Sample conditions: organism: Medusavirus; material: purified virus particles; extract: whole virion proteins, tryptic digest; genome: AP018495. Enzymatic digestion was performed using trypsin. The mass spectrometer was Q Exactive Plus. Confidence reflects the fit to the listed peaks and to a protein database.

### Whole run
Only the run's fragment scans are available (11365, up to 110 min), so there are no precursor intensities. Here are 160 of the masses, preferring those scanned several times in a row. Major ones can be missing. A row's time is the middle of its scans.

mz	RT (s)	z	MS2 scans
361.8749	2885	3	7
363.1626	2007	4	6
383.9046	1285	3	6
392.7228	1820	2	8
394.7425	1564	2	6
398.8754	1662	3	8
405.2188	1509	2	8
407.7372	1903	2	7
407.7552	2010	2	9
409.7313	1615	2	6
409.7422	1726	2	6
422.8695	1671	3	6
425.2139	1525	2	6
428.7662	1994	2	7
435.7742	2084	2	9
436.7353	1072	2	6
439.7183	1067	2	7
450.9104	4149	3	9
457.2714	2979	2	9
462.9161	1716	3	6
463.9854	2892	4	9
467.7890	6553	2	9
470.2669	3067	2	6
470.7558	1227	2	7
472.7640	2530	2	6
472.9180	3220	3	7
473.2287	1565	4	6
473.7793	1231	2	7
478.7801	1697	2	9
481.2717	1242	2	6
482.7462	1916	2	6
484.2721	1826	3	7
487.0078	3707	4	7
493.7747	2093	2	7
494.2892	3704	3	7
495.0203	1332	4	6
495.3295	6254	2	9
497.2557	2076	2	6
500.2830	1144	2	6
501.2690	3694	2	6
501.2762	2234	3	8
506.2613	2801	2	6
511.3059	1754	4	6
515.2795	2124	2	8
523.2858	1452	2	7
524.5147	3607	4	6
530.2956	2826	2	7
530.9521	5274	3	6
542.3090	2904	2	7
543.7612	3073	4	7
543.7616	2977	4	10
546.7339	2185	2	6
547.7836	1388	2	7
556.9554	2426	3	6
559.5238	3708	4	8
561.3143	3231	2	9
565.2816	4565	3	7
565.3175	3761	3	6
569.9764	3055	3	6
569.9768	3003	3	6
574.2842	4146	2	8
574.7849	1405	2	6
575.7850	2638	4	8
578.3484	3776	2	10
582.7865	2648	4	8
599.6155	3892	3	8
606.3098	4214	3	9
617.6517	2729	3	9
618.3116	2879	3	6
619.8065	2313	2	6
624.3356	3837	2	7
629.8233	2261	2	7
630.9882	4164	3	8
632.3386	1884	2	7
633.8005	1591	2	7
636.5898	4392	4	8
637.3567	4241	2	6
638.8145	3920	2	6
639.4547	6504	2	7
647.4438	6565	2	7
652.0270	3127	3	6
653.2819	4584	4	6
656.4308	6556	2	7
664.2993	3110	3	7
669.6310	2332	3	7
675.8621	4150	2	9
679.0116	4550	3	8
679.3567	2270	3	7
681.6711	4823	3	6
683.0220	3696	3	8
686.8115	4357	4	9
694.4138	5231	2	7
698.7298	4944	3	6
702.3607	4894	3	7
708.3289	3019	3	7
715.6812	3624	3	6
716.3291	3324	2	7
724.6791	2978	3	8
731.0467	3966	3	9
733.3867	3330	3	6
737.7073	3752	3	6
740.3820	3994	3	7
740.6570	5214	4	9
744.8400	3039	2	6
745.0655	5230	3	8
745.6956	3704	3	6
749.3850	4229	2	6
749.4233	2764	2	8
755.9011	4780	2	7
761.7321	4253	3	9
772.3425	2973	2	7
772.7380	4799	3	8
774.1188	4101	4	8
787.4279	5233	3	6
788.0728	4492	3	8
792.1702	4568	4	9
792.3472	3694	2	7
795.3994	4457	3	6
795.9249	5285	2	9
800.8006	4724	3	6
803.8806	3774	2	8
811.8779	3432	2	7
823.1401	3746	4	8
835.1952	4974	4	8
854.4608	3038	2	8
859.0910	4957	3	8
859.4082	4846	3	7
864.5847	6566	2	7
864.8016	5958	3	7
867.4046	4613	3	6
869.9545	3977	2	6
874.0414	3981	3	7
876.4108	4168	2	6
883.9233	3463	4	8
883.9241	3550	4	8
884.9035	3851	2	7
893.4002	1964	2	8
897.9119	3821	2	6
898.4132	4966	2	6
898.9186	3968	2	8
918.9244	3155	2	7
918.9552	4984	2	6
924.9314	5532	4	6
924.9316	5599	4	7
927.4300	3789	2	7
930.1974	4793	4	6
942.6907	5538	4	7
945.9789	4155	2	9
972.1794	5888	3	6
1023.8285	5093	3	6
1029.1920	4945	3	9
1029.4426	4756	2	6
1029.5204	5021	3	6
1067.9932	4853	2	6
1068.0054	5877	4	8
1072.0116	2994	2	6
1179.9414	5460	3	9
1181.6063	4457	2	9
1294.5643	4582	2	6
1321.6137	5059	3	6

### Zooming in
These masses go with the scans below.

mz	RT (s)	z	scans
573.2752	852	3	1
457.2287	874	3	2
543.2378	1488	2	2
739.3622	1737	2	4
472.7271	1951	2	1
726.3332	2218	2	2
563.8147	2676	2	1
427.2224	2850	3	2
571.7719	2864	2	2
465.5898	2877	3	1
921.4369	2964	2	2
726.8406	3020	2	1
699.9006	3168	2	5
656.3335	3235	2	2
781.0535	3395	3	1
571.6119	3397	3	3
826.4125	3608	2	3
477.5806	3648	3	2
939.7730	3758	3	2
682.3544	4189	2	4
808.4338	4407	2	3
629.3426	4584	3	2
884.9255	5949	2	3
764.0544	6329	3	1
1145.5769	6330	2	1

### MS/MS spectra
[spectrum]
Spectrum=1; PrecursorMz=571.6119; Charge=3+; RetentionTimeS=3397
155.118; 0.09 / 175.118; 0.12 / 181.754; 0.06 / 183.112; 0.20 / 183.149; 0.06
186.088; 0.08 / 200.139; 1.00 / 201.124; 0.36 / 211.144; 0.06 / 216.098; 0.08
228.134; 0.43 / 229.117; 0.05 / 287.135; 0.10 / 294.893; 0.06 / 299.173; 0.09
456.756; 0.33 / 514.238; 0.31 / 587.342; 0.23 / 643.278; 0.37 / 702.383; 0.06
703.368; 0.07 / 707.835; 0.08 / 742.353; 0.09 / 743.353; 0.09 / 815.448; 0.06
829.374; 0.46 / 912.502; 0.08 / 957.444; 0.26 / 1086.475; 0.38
Candidate sequences:
  NLANTLEQSVESHDR: 0.99
Assignments: y1+ 175.12, int(AN) 186.09, a2+ 200.14, int(VE-CO) 201.12, int(NT) 216.10, b2+ 228.13, int(VE) 229.12, int(ANT) 287.14, b3+ 299.17, y4+ 514.24, y5+ 643.28, y12++ 707.84, y6+ 742.35, y13++ 743.35, y7+ 829.37, y8+ 957.44, y9+ 1086.48

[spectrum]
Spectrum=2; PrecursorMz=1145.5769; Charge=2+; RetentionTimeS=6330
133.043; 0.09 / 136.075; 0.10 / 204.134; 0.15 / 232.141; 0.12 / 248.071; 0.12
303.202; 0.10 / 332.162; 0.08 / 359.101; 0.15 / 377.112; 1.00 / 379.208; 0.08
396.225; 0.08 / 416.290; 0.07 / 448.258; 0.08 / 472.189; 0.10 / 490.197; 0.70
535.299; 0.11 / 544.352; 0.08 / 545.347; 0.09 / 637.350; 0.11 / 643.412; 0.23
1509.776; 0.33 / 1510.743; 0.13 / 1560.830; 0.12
Candidate sequences:
  C(+57.02)SEILQTEDDLTEIVQLVGK: 0.90
Assignments: a1+ 133.04, y2+ 204.13, b2+ 248.07, y3+ 303.20, b3-H2O+ 359.10, b3+ 377.11, y4+ 416.29, b4-H2O+ 472.19, b4+ 490.20, y5+ 544.35, y6+ 643.41

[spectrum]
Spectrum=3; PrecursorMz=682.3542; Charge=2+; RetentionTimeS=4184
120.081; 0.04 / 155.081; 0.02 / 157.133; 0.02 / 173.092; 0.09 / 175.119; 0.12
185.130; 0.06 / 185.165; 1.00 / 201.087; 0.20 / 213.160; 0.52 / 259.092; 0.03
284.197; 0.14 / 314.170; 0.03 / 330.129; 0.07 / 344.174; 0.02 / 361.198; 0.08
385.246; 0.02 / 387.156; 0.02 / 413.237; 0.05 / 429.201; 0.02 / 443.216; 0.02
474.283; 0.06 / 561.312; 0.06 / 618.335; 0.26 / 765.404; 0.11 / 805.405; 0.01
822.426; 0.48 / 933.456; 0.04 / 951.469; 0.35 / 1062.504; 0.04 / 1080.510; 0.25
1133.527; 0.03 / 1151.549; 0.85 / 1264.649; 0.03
Candidate sequences:
  VIAEEGFGSLWR: 0.99
Assignments: imm. F 120.08, int(IA-CO) 157.13, int(AE-CO) 173.09, y1+ 175.12, int(IA) 185.13, a2+ 185.17, int(AE) 201.09, b2+ 213.16, int(EE) 259.09, b3+ 284.20, int(IAE) 314.17, int(AEE) 330.13, y2-NH3+ 344.17, y2+ 361.20, a4+ 385.25, b4+ 413.24, int(IAEE) 443.22, y3+ 474.28, y4+ 561.31, y5+ 618.34, y6+ 765.40, y7-NH3+ 805.41, y7+ 822.43, y8-H2O+ 933.46, y8+ 951.47, y9-H2O+ 1062.50, y9+ 1080.51, y10+ 1151.55

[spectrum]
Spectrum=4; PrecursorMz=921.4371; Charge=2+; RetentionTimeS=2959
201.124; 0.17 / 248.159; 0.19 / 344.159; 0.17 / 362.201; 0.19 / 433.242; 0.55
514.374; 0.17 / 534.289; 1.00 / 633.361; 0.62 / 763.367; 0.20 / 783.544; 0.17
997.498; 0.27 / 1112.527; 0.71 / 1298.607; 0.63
Candidate sequences:
  LSTNQWDSNYVTANTK: 0.99
Assignments: b2+ 201.12, y2+ 248.16, int(TNQ) 344.16, y3+ 362.20, y4+ 433.24, y5+ 534.29, y6+ 633.36, y9+ 997.50, y10+ 1112.53, y11+ 1298.61

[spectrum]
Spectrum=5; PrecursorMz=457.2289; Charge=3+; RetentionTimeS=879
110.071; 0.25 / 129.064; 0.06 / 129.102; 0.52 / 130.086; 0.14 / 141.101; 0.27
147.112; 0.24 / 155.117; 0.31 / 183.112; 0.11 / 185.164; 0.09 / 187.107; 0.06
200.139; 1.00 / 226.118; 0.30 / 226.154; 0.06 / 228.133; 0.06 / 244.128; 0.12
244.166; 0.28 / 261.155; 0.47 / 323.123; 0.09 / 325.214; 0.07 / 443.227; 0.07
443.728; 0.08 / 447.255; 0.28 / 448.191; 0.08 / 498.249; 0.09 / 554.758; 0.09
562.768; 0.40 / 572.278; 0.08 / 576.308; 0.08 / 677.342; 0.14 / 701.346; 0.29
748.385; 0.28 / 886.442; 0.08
Candidate sequences:
  NIEQHATESVNK: 0.99
Assignments: imm. H 110.07, y1-H2O+ 129.10, y1-NH3+ 130.09, y1+ 147.11, int(SV) 187.11, a2+ 200.14, b2+ 228.13, y2-NH3+ 244.13, y2+ 261.16, y8++ 443.23, y4+ 447.26, y9-H2O++ 498.25, y10-H2O++ 562.77, y5+ 576.31, y6+ 677.34, y7+ 748.39

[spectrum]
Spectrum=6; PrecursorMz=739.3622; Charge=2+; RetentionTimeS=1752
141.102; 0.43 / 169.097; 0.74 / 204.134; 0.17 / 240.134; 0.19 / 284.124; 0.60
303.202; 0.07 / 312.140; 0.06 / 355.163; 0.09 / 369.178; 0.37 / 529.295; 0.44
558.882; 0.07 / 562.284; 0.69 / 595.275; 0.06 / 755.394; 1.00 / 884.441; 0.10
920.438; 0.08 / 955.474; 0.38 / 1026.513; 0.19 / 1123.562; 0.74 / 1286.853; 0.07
Candidate sequences:
  DAPAPAAEPEPEVGK: 0.99
Assignments: int(AP-CO) 141.10, int(AP) 169.10, y2+ 204.13, int(APA) 240.13, b3+ 284.12, y3+ 303.20, b4+ 355.16, int(PAAE) 369.18, y5+ 529.30, y11++ 562.28, int(PAAEPE) 595.28, y7+ 755.39, y8+ 884.44, y9+ 955.47, y10+ 1026.51, y11+ 1123.56

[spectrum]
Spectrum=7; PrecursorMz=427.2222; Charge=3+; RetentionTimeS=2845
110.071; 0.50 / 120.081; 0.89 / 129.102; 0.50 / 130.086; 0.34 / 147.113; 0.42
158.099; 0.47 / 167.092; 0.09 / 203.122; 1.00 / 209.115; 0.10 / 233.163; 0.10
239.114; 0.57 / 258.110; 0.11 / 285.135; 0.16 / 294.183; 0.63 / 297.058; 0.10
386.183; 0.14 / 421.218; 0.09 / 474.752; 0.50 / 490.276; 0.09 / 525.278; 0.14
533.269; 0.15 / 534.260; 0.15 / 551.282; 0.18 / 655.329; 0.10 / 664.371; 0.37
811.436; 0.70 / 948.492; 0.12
Candidate sequences:
  MVTHFIQEFK: 0.99
Assignments: imm. H 110.07, imm. F 120.08, y1-H2O+ 129.10, y1-NH3+ 130.09, y1+ 147.11, a2+ 203.12, int(TH) 239.11, int(QE) 258.11, int(HF) 285.14, y2+ 294.18, int(THF) 386.18, precursor-H2O+++ 421.22, y7++ 474.75, y8++ 525.28, y4-H2O+ 533.27, y4-NH3+ 534.26, y4+ 551.28, y5+ 664.37, y6+ 811.44, y7+ 948.49

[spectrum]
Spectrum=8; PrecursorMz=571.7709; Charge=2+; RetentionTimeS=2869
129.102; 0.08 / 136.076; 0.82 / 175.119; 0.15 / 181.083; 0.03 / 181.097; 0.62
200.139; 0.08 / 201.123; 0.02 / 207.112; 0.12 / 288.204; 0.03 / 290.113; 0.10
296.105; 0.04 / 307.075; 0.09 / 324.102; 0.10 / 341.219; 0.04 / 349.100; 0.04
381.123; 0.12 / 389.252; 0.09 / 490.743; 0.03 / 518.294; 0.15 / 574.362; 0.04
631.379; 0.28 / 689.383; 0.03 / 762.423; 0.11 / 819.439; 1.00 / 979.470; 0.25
Candidate sequences:
  YC(+57.02)GMLETIR: 0.99
Assignments: imm. Y 136.08, y1+ 175.12, y2+ 288.20, a2+ 296.11, b2+ 324.10, int(C(+57.02)GM) 349.10, b3+ 381.12, y3+ 389.25, y4+ 518.29, y5+ 631.38, y6+ 762.42, y7+ 819.44, y8+ 979.47

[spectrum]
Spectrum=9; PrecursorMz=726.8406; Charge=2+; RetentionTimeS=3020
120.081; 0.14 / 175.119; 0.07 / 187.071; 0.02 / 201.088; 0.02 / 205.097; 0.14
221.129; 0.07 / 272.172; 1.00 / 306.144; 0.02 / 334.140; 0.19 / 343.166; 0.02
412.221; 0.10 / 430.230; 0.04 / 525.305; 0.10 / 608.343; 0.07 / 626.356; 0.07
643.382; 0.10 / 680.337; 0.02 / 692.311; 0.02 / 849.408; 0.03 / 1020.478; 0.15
Candidate sequences:
  FGEVGNGEYLDPR: 0.99
Assignments: imm. F 120.08, y1+ 175.12, int(GE) 187.07, b2+ 205.10, y2+ 272.17, a3+ 306.14, b3+ 334.14, y7+ 849.41, y9+ 1020.48

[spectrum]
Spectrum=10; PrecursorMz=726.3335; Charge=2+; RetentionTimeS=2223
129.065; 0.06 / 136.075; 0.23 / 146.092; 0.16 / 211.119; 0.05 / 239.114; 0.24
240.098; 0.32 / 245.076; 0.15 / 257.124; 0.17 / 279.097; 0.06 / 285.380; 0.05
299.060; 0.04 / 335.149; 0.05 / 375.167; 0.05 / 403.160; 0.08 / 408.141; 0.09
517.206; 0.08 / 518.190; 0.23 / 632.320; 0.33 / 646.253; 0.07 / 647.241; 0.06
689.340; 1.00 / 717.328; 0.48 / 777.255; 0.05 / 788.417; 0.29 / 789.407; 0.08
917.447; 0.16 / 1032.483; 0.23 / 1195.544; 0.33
Candidate sequences:
  QQYDEVGPSIC(+57.02)R: 0.99
Assignments: imm. Y 136.08, b2-H2O+ 239.11, b2-NH3+ 240.10, int(DE) 245.08, b2+ 257.12, int(YD) 279.10, y2+ 335.15, b3-NH3+ 403.16, int(YDE) 408.14, b4-H2O+ 517.21, b4-NH3+ 518.19, y5+ 632.32, b5-H2O+ 646.25, b5-NH3+ 647.24, y6+ 689.34, precursor-H2O++ 717.33, y7+ 788.42, y8+ 917.45, y9+ 1032.48, y10+ 1195.54

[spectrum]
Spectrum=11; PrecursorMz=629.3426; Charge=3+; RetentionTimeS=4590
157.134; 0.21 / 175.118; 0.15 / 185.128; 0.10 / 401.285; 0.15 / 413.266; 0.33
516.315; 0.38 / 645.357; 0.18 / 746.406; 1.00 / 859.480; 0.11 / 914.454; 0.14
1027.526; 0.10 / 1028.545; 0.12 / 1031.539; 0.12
Candidate sequences:
  LAEEKEVDLLTEDILR: 0.99
Assignments: a2+ 157.13, y1+ 175.12, b2+ 185.13, y3+ 401.29, y4+ 516.32, y5+ 645.36, y6+ 746.41, y7+ 859.48, b8+ 914.45, b9+ 1027.53

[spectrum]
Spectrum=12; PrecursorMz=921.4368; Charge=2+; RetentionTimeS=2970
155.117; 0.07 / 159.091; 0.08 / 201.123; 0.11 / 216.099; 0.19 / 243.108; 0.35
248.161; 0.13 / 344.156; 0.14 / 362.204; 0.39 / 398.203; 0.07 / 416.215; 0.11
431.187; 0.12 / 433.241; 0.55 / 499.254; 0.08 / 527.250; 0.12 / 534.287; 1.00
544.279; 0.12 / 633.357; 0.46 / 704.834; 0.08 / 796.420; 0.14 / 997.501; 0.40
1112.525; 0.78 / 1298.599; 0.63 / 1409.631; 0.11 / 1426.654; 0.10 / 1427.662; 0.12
The same precursor as scan 4 and at about the same time. The peaks in common include scan 4's y2+, y3+, y4+, y5+, y6+, y9+, y10+ and y11+.
Candidate sequences:
  LSTNQWDSNYVTANTK: 0.99
Assignments: imm. W 159.09, b2+ 201.12, int(TN) 216.10, int(NQ) 243.11, y2+ 248.16, int(TNQ) 344.16, y3+ 362.20, b4-H2O+ 398.20, b4+ 416.22, int(STNQ) 431.19, y4+ 433.24, y9++ 499.25, b5-NH3+ 527.25, y5+ 534.29, b5+ 544.28, y6+ 633.36, y12-H2O++ 704.83, y7+ 796.42, y9+ 997.50, y10+ 1112.53, y11+ 1298.60, b12+ 1409.63, y12+ 1426.65, y12+ M+1 1427.66

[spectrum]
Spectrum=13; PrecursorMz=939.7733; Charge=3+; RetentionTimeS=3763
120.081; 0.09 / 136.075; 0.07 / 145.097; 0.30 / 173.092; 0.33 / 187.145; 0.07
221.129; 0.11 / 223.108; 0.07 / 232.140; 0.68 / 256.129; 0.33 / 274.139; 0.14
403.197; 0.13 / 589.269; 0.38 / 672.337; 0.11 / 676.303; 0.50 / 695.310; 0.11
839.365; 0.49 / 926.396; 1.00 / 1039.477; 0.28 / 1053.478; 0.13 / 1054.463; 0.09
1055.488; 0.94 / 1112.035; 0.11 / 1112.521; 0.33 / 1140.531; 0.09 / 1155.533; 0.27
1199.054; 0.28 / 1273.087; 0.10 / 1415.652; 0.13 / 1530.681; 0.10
Candidate sequences:
  TATFSSLPNRPDDAGFTLSYSGGQDGR: 0.99
Assignments: imm. F 120.08, imm. Y 136.08, a2+ 145.10, b2+ 173.09, y2+ 232.14, b3-H2O+ 256.13, b3+ 274.14, b4-H2O+ 403.20, y6+ 589.27, y7+ 676.30, int(PNRPDD) 695.31, y8+ 839.37, y9+ 926.40, y10+ 1039.48, y20++ 1055.49, y21++ 1112.04, y11+ 1140.53, y22++ 1155.53, y23++ 1199.05, y14+ 1415.65, y15+ 1530.68

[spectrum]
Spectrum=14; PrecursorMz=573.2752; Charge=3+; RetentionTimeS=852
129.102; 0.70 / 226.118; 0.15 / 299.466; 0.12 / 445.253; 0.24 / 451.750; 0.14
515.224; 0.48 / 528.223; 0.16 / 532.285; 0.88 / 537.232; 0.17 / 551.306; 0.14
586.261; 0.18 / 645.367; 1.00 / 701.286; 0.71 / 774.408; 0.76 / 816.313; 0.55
Candidate sequences:
  RGEGDADDKELSAAQR: 0.99
Assignments: y4+ 445.25, y8++ 451.75, b5+ 515.22, b10-H2O++ 528.22, y5+ 532.29, b10++ 537.23, b6+ 586.26, y6+ 645.37, b7+ 701.29, y7+ 774.41, b8+ 816.31

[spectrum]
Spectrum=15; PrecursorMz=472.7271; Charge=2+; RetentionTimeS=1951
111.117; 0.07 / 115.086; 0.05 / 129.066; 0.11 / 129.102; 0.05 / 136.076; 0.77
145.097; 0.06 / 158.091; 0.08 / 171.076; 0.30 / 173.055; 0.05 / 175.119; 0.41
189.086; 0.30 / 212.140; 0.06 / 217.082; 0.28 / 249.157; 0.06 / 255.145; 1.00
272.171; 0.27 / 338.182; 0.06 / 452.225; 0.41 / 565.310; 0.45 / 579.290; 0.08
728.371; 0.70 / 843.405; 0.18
Candidate sequences:
  TDYINYR: 0.98
Assignments: imm. Y 136.08, y1-NH3+ 158.09, y1+ 175.12, a2+ 189.09, b2+ 217.08, y2+ 338.18, y3+ 452.23, y4+ 565.31, y5+ 728.37, y6+ 843.41

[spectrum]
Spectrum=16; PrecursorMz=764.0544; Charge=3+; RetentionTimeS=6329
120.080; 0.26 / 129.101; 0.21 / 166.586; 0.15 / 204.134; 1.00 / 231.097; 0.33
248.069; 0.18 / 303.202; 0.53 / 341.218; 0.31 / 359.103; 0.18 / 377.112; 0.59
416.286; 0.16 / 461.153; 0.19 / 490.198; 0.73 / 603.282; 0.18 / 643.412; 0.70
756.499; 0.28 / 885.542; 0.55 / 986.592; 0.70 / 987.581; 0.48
The same neutral mass as scan 2, in a different charge state and at about the same time. Recurring here: scan 2's b2+, b3+, b4+, y2+, y3+, y4+ and y6+.
Candidate sequences:
  C(+57.02)SEILQTEDDLTEIVQLVGK: 0.99
Assignments: y1-H2O+ 129.10, y2+ 204.13, int(TE) 231.10, b2+ 248.07, y3+ 303.20, int(IVQ) 341.22, b3-H2O+ 359.10, b3+ 377.11, y4+ 416.29, int(TEDD) 461.15, b4+ 490.20, b5+ 603.28, y6+ 643.41, y7+ 756.50, y8+ 885.54, y9+ 986.59

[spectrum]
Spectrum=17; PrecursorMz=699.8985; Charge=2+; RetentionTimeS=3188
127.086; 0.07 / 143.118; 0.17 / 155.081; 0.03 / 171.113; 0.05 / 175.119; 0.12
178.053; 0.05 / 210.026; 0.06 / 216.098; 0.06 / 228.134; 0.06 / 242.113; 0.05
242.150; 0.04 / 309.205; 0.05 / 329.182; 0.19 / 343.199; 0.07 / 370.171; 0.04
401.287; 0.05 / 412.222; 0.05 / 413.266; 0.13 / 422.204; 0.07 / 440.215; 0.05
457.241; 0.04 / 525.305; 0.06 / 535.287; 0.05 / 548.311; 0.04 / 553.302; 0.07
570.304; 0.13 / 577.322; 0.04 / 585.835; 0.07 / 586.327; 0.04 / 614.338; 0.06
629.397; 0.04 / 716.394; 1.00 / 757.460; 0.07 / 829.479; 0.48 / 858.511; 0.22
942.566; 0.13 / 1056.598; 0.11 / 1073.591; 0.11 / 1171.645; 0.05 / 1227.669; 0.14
Candidate sequences:
  AVGPSQTQLDLIR with an M+1 precursor: 0.90
Assignments: a2+ 143.12, b2+ 171.11, y1+ 175.12, b3+ 228.13, int(GPS) 242.11, int(TQL) 343.20, int(GPSQ) 370.17, y3+ 401.29, b5+ 412.22, y10-NH3++ 577.32, y10++ 585.84, y11++ 614.34, y5+ 629.40, y6+ 757.46, y7+ 858.51, y9+ 1073.59, y11+ 1227.67

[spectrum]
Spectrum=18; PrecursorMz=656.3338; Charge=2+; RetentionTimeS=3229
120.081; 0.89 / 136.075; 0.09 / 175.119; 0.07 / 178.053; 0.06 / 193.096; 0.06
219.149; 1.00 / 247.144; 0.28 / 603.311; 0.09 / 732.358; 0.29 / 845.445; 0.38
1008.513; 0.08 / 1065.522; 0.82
Candidate sequences:
  FVGYLEEEAVR: 0.99
Assignments: imm. F 120.08, imm. Y 136.08, y1+ 175.12, a2+ 219.15, b2+ 247.14, y5+ 603.31, y6+ 732.36, y7+ 845.45, y8+ 1008.51, y9+ 1065.52

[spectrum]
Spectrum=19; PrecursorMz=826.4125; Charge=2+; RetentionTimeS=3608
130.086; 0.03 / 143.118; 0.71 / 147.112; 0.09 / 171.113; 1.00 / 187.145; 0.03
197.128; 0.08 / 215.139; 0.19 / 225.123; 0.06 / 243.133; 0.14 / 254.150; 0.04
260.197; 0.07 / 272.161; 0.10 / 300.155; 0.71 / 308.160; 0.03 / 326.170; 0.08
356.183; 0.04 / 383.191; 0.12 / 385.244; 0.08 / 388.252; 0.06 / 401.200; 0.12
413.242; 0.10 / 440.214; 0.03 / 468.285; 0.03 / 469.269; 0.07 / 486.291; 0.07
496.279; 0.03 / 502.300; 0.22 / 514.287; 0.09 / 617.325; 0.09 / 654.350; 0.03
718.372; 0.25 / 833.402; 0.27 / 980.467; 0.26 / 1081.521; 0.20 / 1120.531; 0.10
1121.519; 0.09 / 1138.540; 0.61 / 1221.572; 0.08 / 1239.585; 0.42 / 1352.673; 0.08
Candidate sequences:
  GLELTGTFDTDNQIK: 0.99
Assignments: y1-NH3+ 130.09, a2+ 143.12, y1+ 147.11, b2+ 171.11, int(LT-CO) 187.15, int(LT-H2O) 197.13, int(LT) 215.14, int(LE-H2O) 225.12, int(LE) 243.13, y2+ 260.20, a3+ 272.16, b3+ 300.16, a4+ 385.24, y3+ 388.25, int(ELTG) 401.20, b4+ 413.24, a5+ 486.29, b5-H2O+ 496.28, y4+ 502.30, b5+ 514.29, y5+ 617.33, b7-H2O+ 654.35, y6+ 718.37, y7+ 833.40, y8+ 980.47, y9+ 1081.52, y10-H2O+ 1120.53, y10-NH3+ 1121.52, y10+ 1138.54, y11-H2O+ 1221.57, y11+ 1239.59, y12+ 1352.67

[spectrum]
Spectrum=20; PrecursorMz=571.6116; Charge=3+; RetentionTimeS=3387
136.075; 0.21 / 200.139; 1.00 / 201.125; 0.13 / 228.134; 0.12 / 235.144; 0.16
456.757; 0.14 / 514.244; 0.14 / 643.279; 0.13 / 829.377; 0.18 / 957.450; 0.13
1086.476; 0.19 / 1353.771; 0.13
Same precursor as scan 1 and at about the same time. Shared peaks include that scan's b2+, y4+, y5+, y7+, y8+ and y9+.
Candidate sequences:
  NLANTLEQSVESHDR: 0.90
Assignments: a2+ 200.14, b2+ 228.13, y4+ 514.24, y5+ 643.28, y7+ 829.38, y8+ 957.45, y9+ 1086.48

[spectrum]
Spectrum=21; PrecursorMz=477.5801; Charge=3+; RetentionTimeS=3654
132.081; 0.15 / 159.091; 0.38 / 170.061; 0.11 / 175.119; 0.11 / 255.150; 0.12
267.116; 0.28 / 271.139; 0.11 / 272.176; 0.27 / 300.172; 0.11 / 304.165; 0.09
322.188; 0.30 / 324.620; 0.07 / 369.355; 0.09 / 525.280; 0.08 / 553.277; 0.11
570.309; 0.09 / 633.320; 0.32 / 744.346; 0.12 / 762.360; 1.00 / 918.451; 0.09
Candidate sequences: none found

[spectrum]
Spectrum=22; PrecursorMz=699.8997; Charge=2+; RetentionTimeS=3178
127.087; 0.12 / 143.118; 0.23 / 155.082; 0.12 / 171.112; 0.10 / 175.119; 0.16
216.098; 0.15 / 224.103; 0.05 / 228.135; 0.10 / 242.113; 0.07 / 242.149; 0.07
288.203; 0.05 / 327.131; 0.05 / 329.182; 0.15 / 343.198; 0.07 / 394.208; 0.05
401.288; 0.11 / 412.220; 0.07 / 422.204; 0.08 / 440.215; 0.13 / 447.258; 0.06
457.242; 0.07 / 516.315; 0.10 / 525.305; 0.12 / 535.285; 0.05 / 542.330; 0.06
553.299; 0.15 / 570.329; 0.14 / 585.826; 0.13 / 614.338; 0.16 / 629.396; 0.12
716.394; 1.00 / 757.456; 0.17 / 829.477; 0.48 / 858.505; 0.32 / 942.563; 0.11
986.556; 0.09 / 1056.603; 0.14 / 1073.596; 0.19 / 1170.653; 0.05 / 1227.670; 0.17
Candidate sequences:
  AVGPSQTQLDLIR with an M+1 precursor: 0.90
Assignments: int(GP-CO) 127.09, a2+ 143.12, int(GP) 155.08, b2+ 171.11, y1+ 175.12, int(SQ) 216.10, int(GPS-H2O) 224.10, b3+ 228.14, int(GPS) 242.11, int(QL) 242.15, y2+ 288.20, int(TQL) 343.20, b5-H2O+ 394.21, y3+ 401.29, b5+ 412.22, y4+ 516.32, y10++ 585.83, y11++ 614.34, y5+ 629.40, y6+ 757.46, y7+ 858.51, y8+ 986.56, y9+ 1073.60, y10+ 1170.65, y11+ 1227.67

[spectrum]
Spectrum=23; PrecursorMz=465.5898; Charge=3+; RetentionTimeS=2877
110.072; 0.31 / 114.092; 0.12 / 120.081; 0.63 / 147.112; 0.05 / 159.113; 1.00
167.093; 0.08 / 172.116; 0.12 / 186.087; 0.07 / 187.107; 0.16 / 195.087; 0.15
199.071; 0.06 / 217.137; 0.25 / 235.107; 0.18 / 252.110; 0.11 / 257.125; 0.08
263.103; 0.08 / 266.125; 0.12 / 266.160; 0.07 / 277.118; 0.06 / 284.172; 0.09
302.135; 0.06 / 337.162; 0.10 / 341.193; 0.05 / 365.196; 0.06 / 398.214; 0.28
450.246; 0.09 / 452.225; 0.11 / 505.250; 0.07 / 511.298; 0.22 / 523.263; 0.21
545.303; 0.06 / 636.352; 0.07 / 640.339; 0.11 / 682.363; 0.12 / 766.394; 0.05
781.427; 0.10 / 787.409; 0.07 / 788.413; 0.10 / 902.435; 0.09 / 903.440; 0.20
Candidate sequences:
  MIANALVHLQER: 0.65
Assignments: imm. H 110.07, a2+ 217.14, y4+ 545.30, y5+ 682.36, y6+ 781.43

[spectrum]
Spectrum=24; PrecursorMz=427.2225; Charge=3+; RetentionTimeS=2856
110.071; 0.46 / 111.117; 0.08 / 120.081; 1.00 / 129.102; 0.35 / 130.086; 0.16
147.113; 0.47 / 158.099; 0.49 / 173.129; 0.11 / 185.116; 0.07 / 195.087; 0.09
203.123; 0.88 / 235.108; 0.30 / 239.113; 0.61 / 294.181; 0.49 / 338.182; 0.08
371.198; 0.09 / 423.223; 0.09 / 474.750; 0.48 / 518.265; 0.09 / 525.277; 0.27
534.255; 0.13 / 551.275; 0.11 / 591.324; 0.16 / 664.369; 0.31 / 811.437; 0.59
The same precursor as scan 7 and at about the same time. Recurring here: that scan's y1+, y2+, y4+, y5+, y6+, y7++ and y8++.
Candidate sequences:
  MVTHFIQEFK: 0.99
Assignments: imm. H 110.07, imm. F 120.08, y1-H2O+ 129.10, y1-NH3+ 130.09, y1+ 147.11, a2+ 203.12, int(TH) 239.11, y2+ 294.18, int(VTH) 338.18, y3+ 423.22, y7++ 474.75, y8++ 525.28, y4-NH3+ 534.26, y4+ 551.28, y5+ 664.37, y6+ 811.44

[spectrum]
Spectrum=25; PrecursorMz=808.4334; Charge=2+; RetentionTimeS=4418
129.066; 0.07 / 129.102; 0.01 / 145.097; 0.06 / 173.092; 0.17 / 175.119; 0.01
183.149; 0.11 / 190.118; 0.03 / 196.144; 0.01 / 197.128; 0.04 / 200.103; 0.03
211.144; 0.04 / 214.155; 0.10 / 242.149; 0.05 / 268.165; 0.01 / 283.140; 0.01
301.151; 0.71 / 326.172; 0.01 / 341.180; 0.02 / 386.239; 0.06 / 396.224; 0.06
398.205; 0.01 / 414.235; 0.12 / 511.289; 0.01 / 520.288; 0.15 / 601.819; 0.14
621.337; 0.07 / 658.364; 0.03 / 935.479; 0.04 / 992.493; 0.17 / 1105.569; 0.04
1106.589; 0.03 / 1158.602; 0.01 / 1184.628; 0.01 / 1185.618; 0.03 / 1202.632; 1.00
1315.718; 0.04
Candidate sequences:
  TAQIPIGQWTPFTR: 0.99
Assignments: a2+ 145.10, b2+ 173.09, y1+ 175.12, int(IP-CO) 183.15, int(AQ) 200.10, int(IP) 211.14, int(QI-CO) 214.16, int(QI) 242.15, int(PIG) 268.17, b3-H2O+ 283.14, b3+ 301.15, a4+ 386.24, b4-H2O+ 396.22, b4+ 414.24, b5+ 511.29, y4+ 520.29, y10++ 601.82, y5+ 621.34, y11++ 658.36, y7+ 935.48, y8+ 992.49, y9+ 1105.57, y10-H2O+ 1184.63, y10+ 1202.63, y11+ 1315.72

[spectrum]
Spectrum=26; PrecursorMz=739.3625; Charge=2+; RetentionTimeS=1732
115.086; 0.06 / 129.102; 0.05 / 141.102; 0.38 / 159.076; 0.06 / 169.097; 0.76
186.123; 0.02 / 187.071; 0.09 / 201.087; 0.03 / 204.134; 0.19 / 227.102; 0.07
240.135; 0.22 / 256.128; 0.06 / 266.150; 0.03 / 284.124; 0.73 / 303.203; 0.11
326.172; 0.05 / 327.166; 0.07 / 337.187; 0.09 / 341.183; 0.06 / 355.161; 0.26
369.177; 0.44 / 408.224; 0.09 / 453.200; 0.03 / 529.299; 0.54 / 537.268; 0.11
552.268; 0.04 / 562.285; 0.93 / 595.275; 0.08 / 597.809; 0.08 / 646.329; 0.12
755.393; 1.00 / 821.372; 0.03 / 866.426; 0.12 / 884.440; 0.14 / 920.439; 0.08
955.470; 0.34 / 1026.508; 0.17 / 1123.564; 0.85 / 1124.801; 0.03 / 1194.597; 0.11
The same precursor as scan 6 and at about the same time. Recurring here: scan 6's y3+, y5+, y7+, y8+, y9+, y10+, y11+ and y11++.
Candidate sequences:
  DAPAPAAEPEPEVGK: 0.99
Assignments: y1-H2O+ 129.10, int(AP-CO) 141.10, a2+ 159.08, int(AP) 169.10, y2-H2O+ 186.12, b2+ 187.07, int(AE) 201.09, y2+ 204.13, int(EP) 227.10, int(APA) 240.14, a3+ 256.13, int(PAP) 266.15, b3+ 284.12, y3+ 303.20, int(PEV) 326.17, a4+ 327.17, int(APAP) 337.19, b4+ 355.16, int(PAAE) 369.18, int(PAPAA) 408.22, int(EPEP) 453.20, y5+ 529.30, int(PAPAAE) 537.27, int(PEPEV) 552.27, y11++ 562.29, int(PAAEPE) 595.28, y12++ 597.81, y13++ 646.33, y7+ 755.39, y8-H2O+ 866.43, y8+ 884.44, y9+ 955.47, y10+ 1026.51, y11+ 1123.56, y12+ 1194.60

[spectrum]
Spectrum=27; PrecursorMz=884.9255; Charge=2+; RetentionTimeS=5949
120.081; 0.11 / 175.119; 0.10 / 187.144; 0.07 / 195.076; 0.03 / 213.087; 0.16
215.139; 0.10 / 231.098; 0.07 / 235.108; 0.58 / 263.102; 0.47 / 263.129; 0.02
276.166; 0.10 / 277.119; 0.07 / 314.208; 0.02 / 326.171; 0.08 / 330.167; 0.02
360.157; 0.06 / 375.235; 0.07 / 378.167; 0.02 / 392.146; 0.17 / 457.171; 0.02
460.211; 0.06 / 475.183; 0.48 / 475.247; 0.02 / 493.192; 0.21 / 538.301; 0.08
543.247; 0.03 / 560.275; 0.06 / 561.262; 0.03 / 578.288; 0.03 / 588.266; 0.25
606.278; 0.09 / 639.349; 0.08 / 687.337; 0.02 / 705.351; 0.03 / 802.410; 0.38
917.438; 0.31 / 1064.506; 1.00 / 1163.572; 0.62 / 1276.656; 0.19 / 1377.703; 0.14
Candidate sequences:
  DFETLVFDYTYVTR: 0.80
  DFETIVFDYTYVTR: 0.15
Assignments (first sequence): imm. F 120.08, y1+ 175.12, int(TL-CO) 187.14, int(ET-H2O) 213.09, int(TL) 215.14, int(ET) 231.10, a2+ 235.11, b2+ 263.10, y2+ 276.17, int(FE) 277.12, int(TLV) 314.21, int(FET-H2O) 360.16, y3+ 375.24, int(FET) 378.17, b3+ 392.15, b4-H2O+ 475.18, b4+ 493.19, y4+ 538.30, b5-H2O+ 588.27, b5+ 606.28, y5+ 639.35, b6-H2O+ 687.34, b6+ 705.35, y6+ 802.41, y7+ 917.44, y8+ 1064.51, y9+ 1163.57, y10+ 1276.66, y11+ 1377.70

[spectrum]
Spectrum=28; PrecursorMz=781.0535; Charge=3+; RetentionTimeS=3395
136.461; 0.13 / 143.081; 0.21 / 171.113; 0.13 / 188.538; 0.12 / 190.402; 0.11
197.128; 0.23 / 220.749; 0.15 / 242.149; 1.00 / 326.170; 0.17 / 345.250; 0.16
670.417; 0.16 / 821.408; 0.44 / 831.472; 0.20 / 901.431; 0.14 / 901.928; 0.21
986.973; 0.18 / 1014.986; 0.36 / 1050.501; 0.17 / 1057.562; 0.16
Candidate sequences:
  AAVAGGLC(+57.02)C(+57.02)SVTHGAVC(+57.02)PIDVVK: 0.90
Assignments: b2+ 143.08, int(AV) 171.11, b3+ 242.15, int(PID) 326.17, y3+ 345.25, y6+ 670.42, y15++ 821.41, y16++ 901.43, y16++ M+1 901.93, y19++ 1014.99, y20++ 1050.50, y10+ 1057.56

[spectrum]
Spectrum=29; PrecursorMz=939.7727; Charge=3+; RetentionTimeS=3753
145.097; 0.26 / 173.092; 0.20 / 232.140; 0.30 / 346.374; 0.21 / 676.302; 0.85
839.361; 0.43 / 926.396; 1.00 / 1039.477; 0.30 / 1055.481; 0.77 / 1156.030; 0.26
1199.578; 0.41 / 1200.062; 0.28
The same precursor as scan 13 and at about the same time. The peaks in common include that scan's b2+, y2+, y7+, y8+, y9+, y10+ and y20++.
Candidate sequences:
  TATFSSLPNRPDDAGFTLSYSGGQDGR: 0.90
Assignments: a2+ 145.10, b2+ 173.09, y2+ 232.14, y7+ 676.30, y8+ 839.36, y9+ 926.40, y10+ 1039.48, y20++ 1055.48

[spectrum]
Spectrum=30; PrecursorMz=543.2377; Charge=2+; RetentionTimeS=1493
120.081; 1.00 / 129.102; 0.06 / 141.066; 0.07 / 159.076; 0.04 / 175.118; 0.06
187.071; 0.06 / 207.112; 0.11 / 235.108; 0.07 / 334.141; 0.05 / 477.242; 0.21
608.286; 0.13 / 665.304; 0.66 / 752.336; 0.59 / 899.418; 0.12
Candidate sequences:
  ADFSGMSSQR: 0.99
Assignments: imm. F 120.08, a2+ 159.08, y1+ 175.12, b2+ 187.07, int(FS-CO) 207.11, int(FS) 235.11, b3+ 334.14, y4+ 477.24, y5+ 608.29, y6+ 665.30, y7+ 752.34, y8+ 899.42

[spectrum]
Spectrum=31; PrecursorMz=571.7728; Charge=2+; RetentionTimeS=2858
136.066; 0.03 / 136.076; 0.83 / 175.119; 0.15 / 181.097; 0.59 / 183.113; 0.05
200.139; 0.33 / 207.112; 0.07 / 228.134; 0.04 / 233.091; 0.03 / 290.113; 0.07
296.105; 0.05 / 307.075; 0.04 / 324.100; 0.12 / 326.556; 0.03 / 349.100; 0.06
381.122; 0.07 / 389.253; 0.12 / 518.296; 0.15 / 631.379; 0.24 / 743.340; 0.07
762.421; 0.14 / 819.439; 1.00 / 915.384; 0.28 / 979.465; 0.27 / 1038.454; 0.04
Same precursor as scan 8 and at about the same time. Shared peaks include scan 8's b3+, y1+, y3+, y4+, y5+, y6+, y7+ and y8+.
Candidate sequences:
  YC(+57.02)GMLETIR: 0.99
Assignments: imm. Y 136.08, y1+ 175.12, a2+ 296.11, b2+ 324.10, int(C(+57.02)GM) 349.10, b3+ 381.12, y3+ 389.25, y4+ 518.30, y5+ 631.38, y6+ 762.42, y7+ 819.44, y8+ 979.47

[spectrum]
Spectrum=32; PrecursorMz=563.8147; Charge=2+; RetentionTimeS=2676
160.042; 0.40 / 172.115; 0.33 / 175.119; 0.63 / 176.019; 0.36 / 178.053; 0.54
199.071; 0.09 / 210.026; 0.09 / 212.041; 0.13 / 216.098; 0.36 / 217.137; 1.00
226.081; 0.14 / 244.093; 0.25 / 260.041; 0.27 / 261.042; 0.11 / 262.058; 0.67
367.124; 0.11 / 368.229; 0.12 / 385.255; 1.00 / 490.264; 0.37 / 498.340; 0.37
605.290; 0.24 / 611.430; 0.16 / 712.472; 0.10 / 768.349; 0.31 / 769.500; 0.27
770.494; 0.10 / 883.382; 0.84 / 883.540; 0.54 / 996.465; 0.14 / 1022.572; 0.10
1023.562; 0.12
Candidate sequences:
  NENGTLIPLR: 0.99
Assignments: y1+ 175.12, a2+ 216.10, b2-H2O+ 226.08, b2+ 244.09, y3-NH3+ 368.23, y3+ 385.26, y4+ 498.34, y5+ 611.43, y6+ 712.47, y7+ 769.50, y8+ 883.54

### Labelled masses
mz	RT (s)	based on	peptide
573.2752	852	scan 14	RGEGDADDKELSAAQR
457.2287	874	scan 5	NIEQHATESVNK
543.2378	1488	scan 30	ADFSGMSSQR
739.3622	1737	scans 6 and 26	DAPAPAAEPEPEVGK
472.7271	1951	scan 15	TDYINYR
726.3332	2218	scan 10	QQYDEVGPSIC(+57.02)R
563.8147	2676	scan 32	NENGTLIPLR
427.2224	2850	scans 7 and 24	MVTHFIQEFK
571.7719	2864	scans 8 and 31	YC(+57.02)GMLETIR
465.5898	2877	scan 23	MIANALVHLQER (uncertain)
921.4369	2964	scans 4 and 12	LSTNQWDSNYVTANTK
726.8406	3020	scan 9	FGEVGNGEYLDPR
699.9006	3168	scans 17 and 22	AVGPSQTQLDLIR with an M+1 precursor
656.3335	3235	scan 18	FVGYLEEEAVR
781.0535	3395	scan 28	AAVAGGLC(+57.02)C(+57.02)SVTHGAVC(+57.02)PIDVVK
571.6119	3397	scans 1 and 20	NLANTLEQSVESHDR
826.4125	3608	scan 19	GLELTGTFDTDNQIK
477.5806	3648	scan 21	unknown
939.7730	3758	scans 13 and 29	TATFSSLPNRPDDAGFTLSYSGGQDGR
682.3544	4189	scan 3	VIAEEGFGSLWR
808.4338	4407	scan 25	TAQIPIGQWTPFTR
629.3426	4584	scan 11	LAEEKEVDLLTEDILR
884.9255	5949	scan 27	DFETLVFDYTYVTR (I or L uncertain)
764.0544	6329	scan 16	C(+57.02)SEILQTEDDLTEIVQLVGK
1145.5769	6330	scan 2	C(+57.02)SEILQTEDDLTEIVQLVGK